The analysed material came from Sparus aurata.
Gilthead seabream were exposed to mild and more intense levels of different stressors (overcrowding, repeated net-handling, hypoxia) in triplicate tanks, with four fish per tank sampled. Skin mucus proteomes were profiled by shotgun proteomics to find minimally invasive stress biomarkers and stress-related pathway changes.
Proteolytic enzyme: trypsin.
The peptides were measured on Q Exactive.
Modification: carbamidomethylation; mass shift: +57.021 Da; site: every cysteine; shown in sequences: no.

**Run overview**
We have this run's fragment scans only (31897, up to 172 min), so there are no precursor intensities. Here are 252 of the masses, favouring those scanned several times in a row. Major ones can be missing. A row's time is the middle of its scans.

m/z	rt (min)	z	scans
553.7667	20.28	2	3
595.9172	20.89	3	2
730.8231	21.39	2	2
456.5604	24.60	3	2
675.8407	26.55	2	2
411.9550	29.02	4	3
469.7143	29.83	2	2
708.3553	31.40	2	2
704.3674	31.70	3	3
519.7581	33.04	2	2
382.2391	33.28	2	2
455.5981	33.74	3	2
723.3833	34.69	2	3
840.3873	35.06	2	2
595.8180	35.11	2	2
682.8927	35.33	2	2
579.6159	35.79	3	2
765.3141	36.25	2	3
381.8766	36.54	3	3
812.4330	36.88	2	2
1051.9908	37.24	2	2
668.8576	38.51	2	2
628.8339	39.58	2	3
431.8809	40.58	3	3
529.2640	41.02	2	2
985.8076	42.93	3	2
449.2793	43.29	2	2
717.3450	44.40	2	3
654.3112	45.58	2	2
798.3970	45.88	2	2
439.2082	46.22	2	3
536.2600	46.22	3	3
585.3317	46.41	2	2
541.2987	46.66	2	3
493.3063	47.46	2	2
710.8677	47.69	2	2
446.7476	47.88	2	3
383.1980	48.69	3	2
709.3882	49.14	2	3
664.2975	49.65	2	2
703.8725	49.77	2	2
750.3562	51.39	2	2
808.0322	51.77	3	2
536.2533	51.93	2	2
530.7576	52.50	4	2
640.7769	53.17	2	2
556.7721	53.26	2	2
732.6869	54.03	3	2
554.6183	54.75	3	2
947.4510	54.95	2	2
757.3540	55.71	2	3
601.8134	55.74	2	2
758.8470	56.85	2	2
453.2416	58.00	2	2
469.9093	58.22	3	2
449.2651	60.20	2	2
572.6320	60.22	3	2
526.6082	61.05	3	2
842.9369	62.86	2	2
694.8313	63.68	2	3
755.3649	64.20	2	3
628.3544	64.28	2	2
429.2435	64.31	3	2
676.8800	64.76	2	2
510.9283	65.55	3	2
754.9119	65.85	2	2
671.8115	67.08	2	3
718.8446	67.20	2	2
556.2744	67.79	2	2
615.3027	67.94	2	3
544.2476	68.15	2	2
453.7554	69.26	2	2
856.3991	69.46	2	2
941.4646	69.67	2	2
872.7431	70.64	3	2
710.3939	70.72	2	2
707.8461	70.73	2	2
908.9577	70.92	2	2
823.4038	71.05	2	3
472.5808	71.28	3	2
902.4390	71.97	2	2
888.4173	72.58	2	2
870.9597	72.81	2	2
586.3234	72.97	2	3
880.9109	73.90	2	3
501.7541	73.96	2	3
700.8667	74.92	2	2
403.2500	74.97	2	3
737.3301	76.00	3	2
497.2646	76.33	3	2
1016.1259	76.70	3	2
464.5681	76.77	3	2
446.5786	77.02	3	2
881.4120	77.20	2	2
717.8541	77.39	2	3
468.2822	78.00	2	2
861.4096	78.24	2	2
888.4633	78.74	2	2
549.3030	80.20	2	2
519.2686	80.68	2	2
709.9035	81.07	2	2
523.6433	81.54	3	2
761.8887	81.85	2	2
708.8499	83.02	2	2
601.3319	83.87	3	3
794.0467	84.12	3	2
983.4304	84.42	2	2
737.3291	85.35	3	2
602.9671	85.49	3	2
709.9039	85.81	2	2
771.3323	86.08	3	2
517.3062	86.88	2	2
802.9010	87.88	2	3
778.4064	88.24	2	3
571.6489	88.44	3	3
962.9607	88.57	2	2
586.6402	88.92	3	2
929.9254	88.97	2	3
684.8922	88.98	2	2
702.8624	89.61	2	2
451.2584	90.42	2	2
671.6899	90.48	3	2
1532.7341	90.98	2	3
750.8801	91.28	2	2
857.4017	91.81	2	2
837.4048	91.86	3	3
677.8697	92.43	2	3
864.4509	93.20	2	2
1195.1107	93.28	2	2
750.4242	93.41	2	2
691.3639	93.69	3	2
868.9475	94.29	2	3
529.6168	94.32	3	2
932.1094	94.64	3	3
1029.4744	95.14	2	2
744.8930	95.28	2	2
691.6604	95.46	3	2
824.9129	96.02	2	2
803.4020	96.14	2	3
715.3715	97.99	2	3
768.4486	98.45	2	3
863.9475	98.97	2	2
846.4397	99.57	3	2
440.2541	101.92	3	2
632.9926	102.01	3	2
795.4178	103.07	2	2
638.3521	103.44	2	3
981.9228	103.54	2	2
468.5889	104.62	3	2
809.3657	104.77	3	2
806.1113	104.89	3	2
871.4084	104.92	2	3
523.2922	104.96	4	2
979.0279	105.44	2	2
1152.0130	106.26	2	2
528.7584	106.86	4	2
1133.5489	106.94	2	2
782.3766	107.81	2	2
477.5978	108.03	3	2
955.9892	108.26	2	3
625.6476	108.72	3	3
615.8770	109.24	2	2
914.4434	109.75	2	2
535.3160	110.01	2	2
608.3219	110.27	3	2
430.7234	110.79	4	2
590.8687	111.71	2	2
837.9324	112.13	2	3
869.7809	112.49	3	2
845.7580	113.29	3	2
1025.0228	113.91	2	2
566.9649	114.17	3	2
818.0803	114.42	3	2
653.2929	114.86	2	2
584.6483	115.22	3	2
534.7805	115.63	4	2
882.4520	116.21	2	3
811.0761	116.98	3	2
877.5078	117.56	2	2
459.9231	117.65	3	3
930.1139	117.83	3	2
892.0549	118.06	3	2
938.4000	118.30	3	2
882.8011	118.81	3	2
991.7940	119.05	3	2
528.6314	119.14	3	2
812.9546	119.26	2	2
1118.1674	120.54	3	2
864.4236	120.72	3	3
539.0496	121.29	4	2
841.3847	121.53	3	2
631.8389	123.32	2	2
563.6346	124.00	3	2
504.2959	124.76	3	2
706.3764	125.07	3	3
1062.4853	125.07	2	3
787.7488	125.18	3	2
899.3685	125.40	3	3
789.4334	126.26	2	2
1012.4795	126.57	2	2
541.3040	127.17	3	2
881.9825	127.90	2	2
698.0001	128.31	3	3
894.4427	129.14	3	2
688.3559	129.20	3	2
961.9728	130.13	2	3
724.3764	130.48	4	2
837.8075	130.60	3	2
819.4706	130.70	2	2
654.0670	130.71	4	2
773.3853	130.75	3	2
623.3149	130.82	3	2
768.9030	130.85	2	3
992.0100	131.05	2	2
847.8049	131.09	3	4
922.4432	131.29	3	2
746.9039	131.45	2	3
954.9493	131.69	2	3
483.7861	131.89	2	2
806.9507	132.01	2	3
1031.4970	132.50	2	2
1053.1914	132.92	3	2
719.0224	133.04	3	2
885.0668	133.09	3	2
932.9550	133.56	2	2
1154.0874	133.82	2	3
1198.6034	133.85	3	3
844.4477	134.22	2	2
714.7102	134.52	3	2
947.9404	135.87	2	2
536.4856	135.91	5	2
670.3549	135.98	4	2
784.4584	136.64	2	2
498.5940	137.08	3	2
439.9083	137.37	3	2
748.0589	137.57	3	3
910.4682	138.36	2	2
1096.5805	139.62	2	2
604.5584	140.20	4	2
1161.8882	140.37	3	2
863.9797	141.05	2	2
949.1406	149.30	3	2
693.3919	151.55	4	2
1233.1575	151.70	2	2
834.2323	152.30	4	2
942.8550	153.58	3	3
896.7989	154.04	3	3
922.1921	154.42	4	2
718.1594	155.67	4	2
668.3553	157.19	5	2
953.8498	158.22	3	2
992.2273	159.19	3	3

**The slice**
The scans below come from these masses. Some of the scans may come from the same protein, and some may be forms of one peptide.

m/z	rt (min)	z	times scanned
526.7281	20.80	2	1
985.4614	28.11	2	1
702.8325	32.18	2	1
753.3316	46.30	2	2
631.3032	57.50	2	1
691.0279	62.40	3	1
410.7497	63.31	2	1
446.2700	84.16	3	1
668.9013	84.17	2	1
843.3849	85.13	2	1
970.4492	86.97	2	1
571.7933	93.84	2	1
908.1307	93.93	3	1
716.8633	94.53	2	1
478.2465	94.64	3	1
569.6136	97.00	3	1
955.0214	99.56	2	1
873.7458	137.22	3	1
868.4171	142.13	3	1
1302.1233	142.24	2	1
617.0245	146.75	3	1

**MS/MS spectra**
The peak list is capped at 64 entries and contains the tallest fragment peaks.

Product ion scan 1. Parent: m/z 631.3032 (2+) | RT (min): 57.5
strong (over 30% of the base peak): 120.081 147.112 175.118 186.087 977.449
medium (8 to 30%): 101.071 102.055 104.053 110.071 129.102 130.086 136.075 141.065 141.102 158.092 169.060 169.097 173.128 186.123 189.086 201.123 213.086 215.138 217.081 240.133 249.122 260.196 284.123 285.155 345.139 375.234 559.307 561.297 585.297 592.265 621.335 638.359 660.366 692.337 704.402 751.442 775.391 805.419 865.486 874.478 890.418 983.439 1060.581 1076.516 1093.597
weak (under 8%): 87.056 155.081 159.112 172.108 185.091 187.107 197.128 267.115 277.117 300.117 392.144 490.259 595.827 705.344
Peak assignments:
175.118: y1
375.234: y3
490.259: y4
561.297: y5
660.366: y6
775.391: y7
890.418: y8
977.449: y9
1076.516: y10
186.087: b2
285.155: b3
169.060: b2-NH3
158.092: a2
87.056: imm(N)
Possible identities:
- ANVSDDVADSLR [0.99]
Protein: Triosephosphate isomerase (LOC115578697, A0A671TGY2)

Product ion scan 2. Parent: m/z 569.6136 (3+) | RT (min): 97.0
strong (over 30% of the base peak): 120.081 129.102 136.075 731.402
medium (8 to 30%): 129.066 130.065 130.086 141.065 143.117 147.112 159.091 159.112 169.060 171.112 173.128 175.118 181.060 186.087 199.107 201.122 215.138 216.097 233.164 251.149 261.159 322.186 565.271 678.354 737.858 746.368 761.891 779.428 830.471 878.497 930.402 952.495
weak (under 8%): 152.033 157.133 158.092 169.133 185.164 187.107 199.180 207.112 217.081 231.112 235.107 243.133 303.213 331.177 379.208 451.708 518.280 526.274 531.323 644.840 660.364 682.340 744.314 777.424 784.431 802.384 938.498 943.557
Peak assignments:
175.118: y1
322.186: y2
565.271: y4
678.354: y5
777.424: y6
682.340: y10++
746.368: y11++
216.097: b2
930.402: b7
158.092: y1-NH3
737.858: y11-NH3++
120.081: imm(F)
159.091: imm(W)
Possible identities:
- SQQERDWVLNEFR [0.99]
Protein: a variant or close relative of RNA helicase (DDX5, A0A671TY49)

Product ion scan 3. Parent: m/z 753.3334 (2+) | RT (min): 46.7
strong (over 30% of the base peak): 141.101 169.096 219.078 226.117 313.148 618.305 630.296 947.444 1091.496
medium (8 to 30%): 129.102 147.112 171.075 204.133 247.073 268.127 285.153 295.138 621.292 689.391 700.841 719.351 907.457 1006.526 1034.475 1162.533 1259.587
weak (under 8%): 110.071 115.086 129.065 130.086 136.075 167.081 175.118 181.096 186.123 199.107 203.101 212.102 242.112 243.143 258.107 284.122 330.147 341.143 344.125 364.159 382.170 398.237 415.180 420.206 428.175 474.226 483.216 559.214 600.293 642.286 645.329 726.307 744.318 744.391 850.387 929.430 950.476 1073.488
Peak assignments:
147.112: y1
204.133: y2
420.206: y4
618.305: y6
719.351: y7
850.387: y8
947.444: y9
474.226: y9++
1034.475: y10
1091.496: y11
1162.533: y12
1259.587: y13
630.296: y13++
247.073: b2
344.125: b3
559.214: b6
129.102: y1-H2O
130.086: y1-NH3
186.123: y2-H2O
600.293: y6-H2O
929.430: y9-H2O
1073.488: y11-H2O
621.292: y13-H2O++
219.078: a2
744.318: p-H2O++
129.065: internal-AG
141.101: internal-PA-CO
169.096: internal-PA
181.096: internal-TP-H2O
199.107: internal-TP
226.117: internal-PAG
242.112: internal-GSP
313.148: internal-PAGS
330.147: internal-PMT
415.180: internal-PTSE
Possible identities:
- DMPAGSPMTPTSEGK [0.99]
Protein: Adenosylhomocysteinase like 2 (AHCYL2, A0A671W028)

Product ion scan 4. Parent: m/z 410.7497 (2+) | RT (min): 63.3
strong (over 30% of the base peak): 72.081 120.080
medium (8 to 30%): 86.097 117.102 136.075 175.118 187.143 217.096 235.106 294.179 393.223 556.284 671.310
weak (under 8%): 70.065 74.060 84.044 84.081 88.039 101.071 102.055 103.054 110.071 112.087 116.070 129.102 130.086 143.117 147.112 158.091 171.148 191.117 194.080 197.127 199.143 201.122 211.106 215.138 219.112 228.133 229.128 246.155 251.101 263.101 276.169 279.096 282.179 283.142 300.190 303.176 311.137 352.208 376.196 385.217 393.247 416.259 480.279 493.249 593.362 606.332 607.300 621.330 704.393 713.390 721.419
Peak assignments:
147.112: y1
294.179: y2
393.247: y3
480.279: y4
593.362: y5
721.419: y6
228.133: b2
129.102: y1-H2O
130.086: y1-NH3
276.169: y2-H2O
704.393: y6-NH3
352.208: y6-H2O++
211.106: b2-NH3
201.122: internal-LS
282.179: internal-LSV-H2O
300.190: internal-LSV
72.081: imm(V)
84.044: imm(Q-NH3)
84.081: imm(K-NH3)
86.097: imm(L/I)
101.071: imm(Q)
120.080: imm(F)
Possible identities:
- VQLSVFK [0.99]
Protein: Argininosuccinate synthase (ASS1, A0A671YST2)

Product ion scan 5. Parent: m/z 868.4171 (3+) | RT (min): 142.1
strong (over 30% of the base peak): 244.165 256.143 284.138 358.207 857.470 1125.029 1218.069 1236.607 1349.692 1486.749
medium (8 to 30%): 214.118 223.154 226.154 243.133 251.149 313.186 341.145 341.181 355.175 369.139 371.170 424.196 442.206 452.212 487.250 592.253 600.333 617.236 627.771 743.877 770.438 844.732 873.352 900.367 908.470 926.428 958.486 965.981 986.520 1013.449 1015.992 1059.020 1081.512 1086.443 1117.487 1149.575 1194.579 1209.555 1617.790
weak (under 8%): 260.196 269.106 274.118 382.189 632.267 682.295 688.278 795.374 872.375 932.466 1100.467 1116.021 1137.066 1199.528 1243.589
Peak assignments:
244.165: y2
358.207: y3
487.250: y4
600.333: y5
770.438: y7
857.470: y8
986.520: y9
1149.575: y10
1236.607: y11
1349.692: y12
1486.749: y13
743.877: y13++
1617.790: y14
958.486: y17++
1015.992: y18++
1081.512: y19++
1125.029: y20++
1218.069: y21++
844.732: y22+++
355.175: b3
442.206: b4
688.278: b6
873.352: b8
1117.487: b10
627.771: b11++
226.154: y2-H2O
341.181: y3-NH3
1116.021: y20-H2O++
1209.555: y21-NH3++
424.196: b4-H2O
223.154: internal-HI-CO
243.133: internal-LE
251.149: internal-HI
256.143: internal-PW-CO
269.106: internal-MH
274.118: internal-WS
284.138: internal-PW
341.145: internal-ENP
371.170: internal-PWS
382.189: internal-LMH
617.236: internal-PWSMD
Possible identities:
- APWSMDANLMHISYESGILENPK [0.99]
Protein: Argininosuccinate synthase (ASS1, A0A671YST2)

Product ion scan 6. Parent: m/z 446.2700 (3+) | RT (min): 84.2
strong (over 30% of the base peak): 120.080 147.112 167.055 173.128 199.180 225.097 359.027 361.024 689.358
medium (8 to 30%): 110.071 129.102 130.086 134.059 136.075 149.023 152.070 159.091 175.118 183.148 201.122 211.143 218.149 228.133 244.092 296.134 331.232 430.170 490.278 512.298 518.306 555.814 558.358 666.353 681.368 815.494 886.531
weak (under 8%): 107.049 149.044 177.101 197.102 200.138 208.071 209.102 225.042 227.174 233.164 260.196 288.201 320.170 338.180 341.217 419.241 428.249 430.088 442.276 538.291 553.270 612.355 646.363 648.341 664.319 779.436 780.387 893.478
Peak assignments:
147.112: y1
218.149: y2
331.232: y3
558.358: y5
815.494: y8
886.531: y9
512.298: y10++
555.814: y11++
612.355: y12++
227.174: b2
666.353: b7
779.436: b8
129.102: y1-H2O
130.086: y1-NH3
200.138: y2-H2O
201.122: y2-NH3
428.249: y4-NH3
648.341: b7-H2O
199.180: a2
296.134: internal-SHA
320.170: internal-ISH-H2O
338.180: internal-ISH
341.217: internal-LLN
110.071: imm(H)
Possible identities:
- LISHAGSLLNLAK [0.99]
Protein: Nucleolar protein 58 (NOP58, A0A671Z2K8)

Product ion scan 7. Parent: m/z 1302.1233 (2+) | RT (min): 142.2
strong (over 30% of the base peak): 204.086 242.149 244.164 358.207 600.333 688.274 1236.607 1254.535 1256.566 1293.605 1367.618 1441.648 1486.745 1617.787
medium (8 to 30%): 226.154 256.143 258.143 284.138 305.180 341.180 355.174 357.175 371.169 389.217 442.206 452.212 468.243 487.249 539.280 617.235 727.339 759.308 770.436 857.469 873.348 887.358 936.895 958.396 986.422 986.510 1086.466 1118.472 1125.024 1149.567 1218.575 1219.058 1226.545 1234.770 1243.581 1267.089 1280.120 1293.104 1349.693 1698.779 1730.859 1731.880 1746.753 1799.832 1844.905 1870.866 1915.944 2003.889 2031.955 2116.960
Same neutral mass as scan 5, at another charge and at about the same time. The peaks in common include that scan's y8, y9, y10, y11, y12, y13, y14 and y20++.
Peak assignments:
244.164: y2
358.207: y3
487.249: y4
600.333: y5
770.436: y7
857.469: y8
986.510: y9
1149.567: y10
1236.607: y11
1349.693: y12
1486.745: y13
1617.787: y14
1730.859: y15
1844.905: y16
1915.944: y17
1125.024: y20++
355.174: b3
442.206: b4
688.274: b6
759.308: b7
873.348: b8
1254.535: b11
1367.618: b12
1746.753: b15
2003.889: b18
2116.960: b19
226.154: y2-H2O
341.180: y3-NH3
936.895: b17-H2O++
1226.545: a11
1293.104: p-H2O++
1293.605: p-NH3++
256.143: internal-PW-CO
258.143: internal-SGI
284.138: internal-PW
357.175: internal-LEN
371.169: internal-PWS
617.235: internal-PWSMD
Possible identities:
- APWSMDANLMHISYESGILENPK [0.99]
Protein: Argininosuccinate synthase (ASS1, A0A671YST2)

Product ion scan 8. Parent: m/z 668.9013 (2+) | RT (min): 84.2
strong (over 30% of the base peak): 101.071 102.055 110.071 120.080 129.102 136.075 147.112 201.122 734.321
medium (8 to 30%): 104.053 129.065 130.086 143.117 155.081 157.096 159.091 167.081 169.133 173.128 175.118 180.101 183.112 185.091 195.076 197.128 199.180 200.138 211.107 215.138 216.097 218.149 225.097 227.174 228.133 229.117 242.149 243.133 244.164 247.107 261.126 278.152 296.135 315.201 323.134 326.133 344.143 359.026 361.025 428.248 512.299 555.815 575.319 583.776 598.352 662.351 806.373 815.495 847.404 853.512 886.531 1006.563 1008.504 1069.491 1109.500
Same neutral mass as scan 6, in a different charge state and at about the same time. The peaks in common include that scan's b2, y1, y2, y8, y9, y10++ and y11++.
Peak assignments:
147.112: y1
218.149: y2
815.495: y8
886.531: y9
512.299: y10++
555.815: y11++
227.174: b2
1006.563: b10
129.102: y1-H2O
130.086: y1-NH3
200.138: y2-H2O
201.122: y2-NH3
428.248: y4-NH3
199.180: a2
216.097: internal-AGS
296.135: internal-SHA
110.071: imm(H)
Possible identities:
- LISHAGSLLNLAK [0.99]
Protein: Nucleolar protein 58 (NOP58, A0A671Z2K8)

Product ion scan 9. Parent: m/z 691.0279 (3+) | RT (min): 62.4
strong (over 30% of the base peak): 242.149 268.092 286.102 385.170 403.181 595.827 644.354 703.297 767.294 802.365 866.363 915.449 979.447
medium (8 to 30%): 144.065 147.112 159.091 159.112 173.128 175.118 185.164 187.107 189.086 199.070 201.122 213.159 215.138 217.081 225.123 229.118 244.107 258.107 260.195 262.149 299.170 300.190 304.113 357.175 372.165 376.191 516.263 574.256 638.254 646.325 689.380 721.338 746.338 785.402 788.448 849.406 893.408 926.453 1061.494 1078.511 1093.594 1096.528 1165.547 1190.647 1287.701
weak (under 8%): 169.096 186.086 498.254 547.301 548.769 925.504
Peak assignments:
147.112: y1
260.195: y2
689.380: y7
788.448: y8
925.504: y9
1093.594: y11
547.301: y11++
1190.647: y12
595.827: y12++
1287.701: y13
644.354: y13++
242.149: b2
299.170: b3
785.402: y16-NH3++
225.123: b2-NH3
372.165: internal-QGW
159.091: imm(W)
Possible identities:
- LQGWQGNPPPAHVGSSPTLK [0.99]
Protein: Polypeptide N-acetylgalactosaminyltransferase (GALNT7, A0A671V8W3)
Likely co-fragmented peptide: EAGGQCYSCPAFQEAENR [z=3] - y1 175.118, b3 258.107, y6 746.338, y7 893.408, y9 1061.494

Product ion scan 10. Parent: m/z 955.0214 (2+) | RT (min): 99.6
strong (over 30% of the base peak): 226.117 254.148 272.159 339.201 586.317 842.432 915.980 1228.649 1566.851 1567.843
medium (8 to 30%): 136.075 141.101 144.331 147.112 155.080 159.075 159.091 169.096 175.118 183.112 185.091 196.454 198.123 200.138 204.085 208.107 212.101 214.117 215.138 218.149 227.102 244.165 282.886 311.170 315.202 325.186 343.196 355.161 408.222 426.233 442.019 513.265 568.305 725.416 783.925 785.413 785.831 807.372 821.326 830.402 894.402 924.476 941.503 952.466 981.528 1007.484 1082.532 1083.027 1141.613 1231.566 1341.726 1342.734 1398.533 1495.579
Peak assignments: none
Possible identities: none found

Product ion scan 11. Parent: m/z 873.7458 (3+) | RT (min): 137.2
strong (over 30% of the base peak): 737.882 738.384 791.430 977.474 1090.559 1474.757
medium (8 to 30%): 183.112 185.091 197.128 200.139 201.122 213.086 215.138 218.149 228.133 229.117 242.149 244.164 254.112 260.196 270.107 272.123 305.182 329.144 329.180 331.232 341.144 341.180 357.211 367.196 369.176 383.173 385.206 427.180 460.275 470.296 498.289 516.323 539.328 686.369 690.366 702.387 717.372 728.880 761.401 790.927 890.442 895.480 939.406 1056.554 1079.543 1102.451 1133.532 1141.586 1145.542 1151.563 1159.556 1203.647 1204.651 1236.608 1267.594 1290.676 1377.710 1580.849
Peak assignments:
244.164: y2
357.211: y6++
1236.608: y11
341.180: y3-NH3
Possible identities:
- APWSM(ox)DANLMHISYESGILENPK [0.35]
- APWSMDANLM(ox)HISYESGILENPK [0.25]
Protein: Argininosuccinate synthase (ASS1, A0A671YST2), if the peptide is right
Likely co-fragmented peptide: GDVPSSLLSEATEELAK [z=2] - y2 218.149, b3 272.123, y3 331.232, b4 369.176, y4 460.275, y6 690.366, y7 761.401, y8 890.442, y9 977.474, y10 1090.559, y11 1203.647, y12 1290.676, y13 1377.710, y14 1474.757

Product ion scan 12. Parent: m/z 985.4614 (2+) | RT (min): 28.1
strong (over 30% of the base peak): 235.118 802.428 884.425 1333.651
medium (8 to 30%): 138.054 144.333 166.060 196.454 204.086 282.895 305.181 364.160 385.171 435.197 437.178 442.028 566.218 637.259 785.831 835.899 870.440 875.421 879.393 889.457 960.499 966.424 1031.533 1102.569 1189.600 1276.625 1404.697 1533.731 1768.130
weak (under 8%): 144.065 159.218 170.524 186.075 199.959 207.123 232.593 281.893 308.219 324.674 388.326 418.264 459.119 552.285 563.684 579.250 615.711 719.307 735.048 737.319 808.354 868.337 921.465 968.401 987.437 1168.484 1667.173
Peak assignments:
305.181: y3
418.264: y4
802.428: y8
889.457: y9
960.499: y10
1031.533: y11
1102.569: y12
1189.600: y13
1276.625: y14
1333.651: y15
1404.697: y16
1533.731: y17
835.899: y18++
884.425: y19++
437.178: b4
566.218: b5
637.259: b6
868.337: b9
1168.484: b13
875.421: y19-H2O++
207.123: internal-PH-CO
235.118: internal-PH
364.160: internal-PHE
385.171: internal-PTGE
435.197: internal-PHEA
579.250: internal-PHEAGS
Possible identities:
- SDPHEAGSSAAASPTGELSAK [0.99]
Protein: Adenosylhomocysteinase like 2 (AHCYL2, A0A671W028)

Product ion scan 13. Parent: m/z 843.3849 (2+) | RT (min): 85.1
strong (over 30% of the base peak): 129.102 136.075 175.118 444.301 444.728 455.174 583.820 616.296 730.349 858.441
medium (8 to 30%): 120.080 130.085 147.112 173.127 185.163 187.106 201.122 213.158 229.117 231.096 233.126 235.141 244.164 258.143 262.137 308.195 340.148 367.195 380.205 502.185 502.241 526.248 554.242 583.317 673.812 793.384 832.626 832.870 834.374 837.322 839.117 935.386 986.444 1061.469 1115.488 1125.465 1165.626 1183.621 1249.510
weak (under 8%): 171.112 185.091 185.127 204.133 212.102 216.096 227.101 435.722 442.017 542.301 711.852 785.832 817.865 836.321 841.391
Peak assignments:
175.118: y1
444.301: y3
444.728: y7++
502.241: y8++
616.296: y10++
673.812: y11++
730.349: y12++
340.148: b3
455.174: b4
554.242: b5
542.301: y4-NH3
435.722: y7-H2O++
986.444: y8-NH3
1115.488: y9-NH3
526.248: a5
834.374: p-H2O++
201.122: internal-DI-CO
229.117: internal-DI
Possible identities:
- (pyro)-QDIDVEDEEADLRR [0.99]
Protein: ubiquitinyl hydrolase 1 (ATXN3, A0A671W4T9)

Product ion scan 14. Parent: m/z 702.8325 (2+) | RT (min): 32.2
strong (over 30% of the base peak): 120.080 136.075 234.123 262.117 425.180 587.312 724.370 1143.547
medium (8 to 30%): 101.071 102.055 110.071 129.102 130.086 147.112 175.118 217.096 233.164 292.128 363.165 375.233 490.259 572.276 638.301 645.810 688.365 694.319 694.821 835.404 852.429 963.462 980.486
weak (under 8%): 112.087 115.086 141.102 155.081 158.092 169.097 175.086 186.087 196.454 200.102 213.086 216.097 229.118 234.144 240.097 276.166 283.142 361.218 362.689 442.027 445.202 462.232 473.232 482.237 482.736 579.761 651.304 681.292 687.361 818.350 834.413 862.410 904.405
Peak assignments:
175.118: y1
276.166: y2
375.233: y3
490.259: y4
587.312: y5
724.370: y6
362.689: y6++
852.429: y7
980.486: y8
1143.547: y9
572.276: y9++
645.810: y10++
262.117: b2
425.180: b3
681.292: b5
818.350: b6
158.092: y1-NH3
473.232: y4-NH3
834.413: y7-H2O
835.404: y7-NH3
963.462: y8-NH3
482.237: y8-NH3++
234.123: a2
694.319: p-NH3++
213.086: internal-PD
292.128: internal-YQ
101.071: imm(Q)
110.071: imm(H)
112.087: imm(R-NH3)
120.080: imm(F)
136.075: imm(Y)
482.736: y8-NH3++ iso1
694.821: p-NH3++ iso1
Possible identities:
- NFYQQHPDVTR [0.90]
Protein: RNA helicase (DDX5, A0A671TY49)

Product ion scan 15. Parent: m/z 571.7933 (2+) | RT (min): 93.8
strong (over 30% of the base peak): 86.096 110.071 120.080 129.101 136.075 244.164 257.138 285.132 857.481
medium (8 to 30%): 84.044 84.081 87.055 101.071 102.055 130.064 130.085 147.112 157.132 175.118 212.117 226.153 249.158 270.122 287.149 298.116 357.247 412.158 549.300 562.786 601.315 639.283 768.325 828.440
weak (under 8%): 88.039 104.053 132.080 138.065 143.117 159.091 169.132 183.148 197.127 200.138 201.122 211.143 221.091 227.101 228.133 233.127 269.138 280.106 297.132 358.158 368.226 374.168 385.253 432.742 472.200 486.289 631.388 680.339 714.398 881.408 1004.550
Peak assignments:
147.112: y1
244.164: y2
357.247: y3
486.289: y4
601.315: y5
714.398: y6
828.440: y7
129.101: y1-H2O
130.085: y1-NH3
226.153: y2-H2O
297.132: b2-H2O
298.116: b2-NH3
412.158: b3-NH3
639.283: b5-H2O
768.325: b6-H2O
881.408: b7-H2O
101.071: a1
287.149: a2
562.786: p-H2O++
358.158: internal-LDE
472.200: internal-NLDE
84.044: imm(E-H2O)
84.081: imm(K-NH3)
86.096: imm(L/I)
87.055: imm(N)
88.039: imm(D)
102.055: imm(E)
159.091: imm(W)
Possible identities:
- QWNLDELPK [0.99]
Protein: RNA helicase (DDX5, A0A671TY49)
Likely co-fragmented peptide: HFPEFVPLR [z=2] - y1 175.118, b2 285.132, y3 385.253, y5 631.388, y7 857.481, y8 1004.550

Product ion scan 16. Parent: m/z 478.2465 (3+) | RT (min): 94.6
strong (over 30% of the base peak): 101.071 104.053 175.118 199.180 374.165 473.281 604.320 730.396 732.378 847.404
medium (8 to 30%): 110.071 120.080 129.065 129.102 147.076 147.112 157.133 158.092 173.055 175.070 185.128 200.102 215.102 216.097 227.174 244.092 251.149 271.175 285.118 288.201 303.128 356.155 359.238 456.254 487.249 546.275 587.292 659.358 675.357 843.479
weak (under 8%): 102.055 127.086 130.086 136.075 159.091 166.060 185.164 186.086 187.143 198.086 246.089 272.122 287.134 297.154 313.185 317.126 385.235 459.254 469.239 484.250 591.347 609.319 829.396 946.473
Peak assignments:
175.118: y1
288.201: y2
359.238: y3
473.281: y4
604.320: y5
675.357: y6
732.378: y7
847.404: y8
946.473: y9
175.070: b2
303.128: b3
374.165: b4
487.249: b5
829.396: b9
158.092: y1-NH3
271.175: y2-NH3
456.254: y4-NH3
587.292: y5-NH3
285.118: b3-H2O
356.155: b4-H2O
469.239: b5-H2O
147.076: a2
459.254: a5
129.065: internal-GA
157.133: internal-AI-CO
173.055: internal-DG
185.128: internal-AI
186.086: internal-NA
198.086: internal-SQ-H2O
200.102: internal-QA
215.102: internal-VD
216.097: internal-SQ
244.092: internal-DGA
246.089: internal-MN
272.122: internal-VDG
287.134: internal-SQA
313.185: internal-QAI
317.126: internal-AMN
101.071: imm(Q)
104.053: imm(M)
Possible identities:
- SSQAIVDGAMNALR [0.99]
Protein: Protein disulfide-isomerase A6 (PDIA6, A0A671WDS1)
Likely co-fragmented peptide: ILAINWAR [z=2] - b2 227.174, y4 546.275, y5 659.358, y6 730.396, y7 843.479

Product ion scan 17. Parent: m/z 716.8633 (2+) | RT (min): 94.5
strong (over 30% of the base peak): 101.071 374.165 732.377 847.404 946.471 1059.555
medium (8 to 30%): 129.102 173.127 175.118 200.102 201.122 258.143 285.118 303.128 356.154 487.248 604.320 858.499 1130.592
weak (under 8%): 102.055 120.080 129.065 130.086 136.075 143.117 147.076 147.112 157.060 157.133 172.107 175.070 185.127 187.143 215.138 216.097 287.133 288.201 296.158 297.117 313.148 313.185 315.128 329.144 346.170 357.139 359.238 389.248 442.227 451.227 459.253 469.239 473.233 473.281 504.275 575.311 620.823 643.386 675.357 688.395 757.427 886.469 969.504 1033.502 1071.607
Same neutral mass as scan 16, at another charge and at about the same time. The peaks in common include scan 16's y2, y3, y4, y5, y6, y7, y8 and y9.
Peak assignments:
175.118: y1
288.201: y2
359.238: y3
473.281: y4
604.320: y5
675.357: y6
732.377: y7
847.404: y8
946.471: y9
1059.555: y10
1130.592: y11
175.070: b2
303.128: b3
374.165: b4
487.248: b5
620.823: y12-H2O++
157.060: b2-H2O
285.118: b3-H2O
356.154: b4-H2O
357.139: b4-NH3
469.239: b5-H2O
147.076: a2
346.170: a4
459.253: a5
129.065: internal-GA
157.133: internal-AI-CO
172.107: internal-QA-CO
185.127: internal-AI
200.102: internal-QA
216.097: internal-SQ
287.133: internal-SQA
313.185: internal-QAI
101.071: imm(Q)
Possible identities:
- SSQAIVDGAMNALR [0.99]
Protein: Protein disulfide-isomerase A6 (PDIA6, A0A671WDS1)

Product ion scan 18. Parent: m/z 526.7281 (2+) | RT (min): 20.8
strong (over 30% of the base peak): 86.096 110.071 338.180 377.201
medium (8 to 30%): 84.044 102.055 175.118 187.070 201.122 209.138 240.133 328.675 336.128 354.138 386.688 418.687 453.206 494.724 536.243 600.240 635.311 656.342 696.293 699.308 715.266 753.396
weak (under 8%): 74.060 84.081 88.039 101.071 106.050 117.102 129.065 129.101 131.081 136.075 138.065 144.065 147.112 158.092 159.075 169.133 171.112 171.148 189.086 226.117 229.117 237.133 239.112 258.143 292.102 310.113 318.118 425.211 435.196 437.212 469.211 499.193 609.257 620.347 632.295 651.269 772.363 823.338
Peak assignments:
175.118: y1
338.180: y2
699.308: y5
418.687: y6++
469.211: y7++
354.138: b3
453.206: b4
600.240: b5
715.266: b6
158.092: y1-NH3
536.243: y4-CH4SO
635.311: y5-CH4SO
772.363: y6-CH4SO
386.688: y6-CH4SO++
437.212: y7-CH4SO++
336.128: b3-H2O
435.196: b4-H2O
651.269: b6-CH4SO
88.039: a1
189.086: a2
425.211: a4
494.724: p-CH4SO++
209.138: internal-HV-CO
237.133: internal-HV
239.112: internal-TH
499.193: internal-HVM(ox)D
74.060: imm(T)
110.071: imm(H)
136.075: imm(Y)
Possible identities:
- DTHVM(ox)DYR [0.99]
Protein: Proteasome activator subunit 2 (PSME2, A0A671YD76)

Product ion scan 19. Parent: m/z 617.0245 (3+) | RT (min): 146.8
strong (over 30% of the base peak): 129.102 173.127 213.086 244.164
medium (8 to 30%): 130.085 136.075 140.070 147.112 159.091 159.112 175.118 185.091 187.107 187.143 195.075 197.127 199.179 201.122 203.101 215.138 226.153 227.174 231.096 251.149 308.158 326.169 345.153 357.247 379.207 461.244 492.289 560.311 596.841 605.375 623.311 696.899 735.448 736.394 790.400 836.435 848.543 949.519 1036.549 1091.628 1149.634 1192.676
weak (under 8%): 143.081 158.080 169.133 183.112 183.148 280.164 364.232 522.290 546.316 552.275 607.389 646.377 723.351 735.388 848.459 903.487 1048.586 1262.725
Peak assignments:
147.112: y1
244.164: y2
357.247: y3
607.389: y5
735.448: y6
1091.628: y9
546.316: y9++
1192.676: y10
596.841: y10++
646.377: y11++
696.899: y12++
231.096: b2
129.102: y1-H2O
130.085: y1-NH3
226.153: y2-H2O
213.086: b2-H2O
326.169: b3-H2O
203.101: a2
345.153: internal-TGW
364.232: internal-HLI
379.207: internal-IQH
492.289: internal-IQHL
159.091: imm(W)
Possible identities:
- ETIITVTGWIQHLIPK [0.99]
Protein: Proteasome activator subunit 2 (PSME2, A0A671YD76)

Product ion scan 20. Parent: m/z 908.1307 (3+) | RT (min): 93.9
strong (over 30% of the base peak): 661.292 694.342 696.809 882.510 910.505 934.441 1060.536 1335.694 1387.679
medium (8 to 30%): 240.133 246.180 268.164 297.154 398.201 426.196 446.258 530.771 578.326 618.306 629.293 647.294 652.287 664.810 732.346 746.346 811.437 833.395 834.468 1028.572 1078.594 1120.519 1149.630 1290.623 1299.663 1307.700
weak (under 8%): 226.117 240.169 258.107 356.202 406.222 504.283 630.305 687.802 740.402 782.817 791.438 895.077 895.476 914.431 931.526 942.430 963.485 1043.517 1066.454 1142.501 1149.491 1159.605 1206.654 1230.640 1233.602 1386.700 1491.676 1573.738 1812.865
Peak assignments:
246.180: y2
446.258: y4
618.306: y6
833.395: y8
934.441: y9
1120.519: y10
1233.602: y11
1290.623: y12
1387.679: y13
694.342: y13++
1573.738: y15
1812.865: y18
356.202: b3
740.402: b7
811.437: b8
406.222: b8++
910.505: b9
504.283: b10++
1078.594: b11
1149.630: b12
1206.654: b13
1335.694: b14
882.510: a9
1307.700: a14
240.133: internal-PAA
258.107: internal-AGE
268.164: internal-AVP
297.154: internal-PAAG
426.196: internal-PAAGE
Possible identities:
- AQRPSSLAVPAAGEPGLWTSQGDAEVK [0.99]
Protein: Long-chain-fatty-acid--CoA ligase ACSBG2 (ACSBG2, A0A671WSG9)

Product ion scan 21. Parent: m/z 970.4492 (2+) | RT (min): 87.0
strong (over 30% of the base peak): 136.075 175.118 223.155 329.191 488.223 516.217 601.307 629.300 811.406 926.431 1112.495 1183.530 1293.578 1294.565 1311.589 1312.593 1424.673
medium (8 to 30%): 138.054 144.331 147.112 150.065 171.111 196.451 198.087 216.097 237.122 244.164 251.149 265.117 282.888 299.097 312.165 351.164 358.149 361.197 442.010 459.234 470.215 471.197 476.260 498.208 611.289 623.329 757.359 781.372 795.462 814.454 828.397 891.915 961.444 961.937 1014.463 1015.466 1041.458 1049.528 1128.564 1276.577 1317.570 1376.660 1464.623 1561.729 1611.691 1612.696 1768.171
Peak assignments:
175.118: y1
329.191: y3
476.260: y4
623.329: y5
811.406: y7
926.431: y8
1041.458: y9
1112.495: y10
1183.530: y11
1311.589: y12
1424.673: y13
1561.729: y14
781.372: y14++
216.097: b3
516.217: b5
629.300: b6
757.359: b7
828.397: b8
1014.463: b10
1317.570: b13
1464.623: b14
1611.691: b15
312.165: y3-NH3
459.234: y4-NH3
1293.578: y12-H2O
1294.565: y12-NH3
198.087: b3-H2O
498.208: b5-H2O
611.289: b6-H2O
488.223: a5
601.307: a6
961.444: p-H2O++
961.937: p-NH3++
223.155: internal-HI-CO
251.149: internal-HI
358.149: internal-GYH
136.075: imm(Y)
1015.466: b10 iso1
1312.593: y12 iso1
1612.696: b15 iso1
Possible identities:
- GTGYHIQAADDSTFFPGR [0.99]
Protein: Elongation factor 1-beta (FARSB, A0A671XBF5)

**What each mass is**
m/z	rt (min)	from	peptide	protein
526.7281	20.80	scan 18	DTHVM(ox)DYR	PSME2
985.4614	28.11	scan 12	SDPHEAGSSAAASPTGELSAK	AHCYL2
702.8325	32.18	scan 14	NFYQQHPDVTR	DDX5
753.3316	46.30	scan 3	DMPAGSPMTPTSEGK	AHCYL2
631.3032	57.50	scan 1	ANVSDDVADSLR	Triosephosphate isomerase (A0A671TGY2)
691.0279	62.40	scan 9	LQGWQGNPPPAHVGSSPTLK	GALNT7
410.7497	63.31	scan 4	VQLSVFK	ASS1
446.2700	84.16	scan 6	LISHAGSLLNLAK	NOP58
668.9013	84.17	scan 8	LISHAGSLLNLAK	NOP58
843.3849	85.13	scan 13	(pyro)-QDIDVEDEEADLRR	ATXN3
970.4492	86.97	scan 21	GTGYHIQAADDSTFFPGR	FARSB
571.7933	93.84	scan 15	QWNLDELPK	DDX5
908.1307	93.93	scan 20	AQRPSSLAVPAAGEPGLWTSQGDAEVK	ACSBG2
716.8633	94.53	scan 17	SSQAIVDGAMNALR	PDIA6
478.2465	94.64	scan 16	SSQAIVDGAMNALR	PDIA6
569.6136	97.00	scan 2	SQQERDWVLNEFR	a variant or close relative of DDX5
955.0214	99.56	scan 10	unassigned	-
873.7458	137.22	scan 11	APWSM(ox)DANLMHISYESGILENPK (only a guess)	ASS1, if the peptide is right
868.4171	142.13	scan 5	APWSMDANLMHISYESGILENPK	ASS1
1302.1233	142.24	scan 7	APWSMDANLMHISYESGILENPK	ASS1
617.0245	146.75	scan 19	ETIITVTGWIQHLIPK	PSME2

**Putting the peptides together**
- Scans 2, 14 and 15: 3 peptides of RNA helicase (DDX5, A0A671TY49) or of its close relatives.
- Scans 3 and 12: 2 peptides of Adenosylhomocysteinase like 2 (AHCYL2, A0A671W028). These scans cover residues 23-37 and 42-62 of its 640 residues.
- Scans 4, 5 and 7: 2 peptides of Argininosuccinate synthase (ASS1, A0A671YST2). These scans cover residues 176-198 and 348-354 of its 412 residues. Scan 11 may belong here too.
- Scans 18 and 19: 2 peptides of Proteasome activator subunit 2 (PSME2, A0A671YD76). These scans cover residues 77-92 and 142-149 of its 200 residues.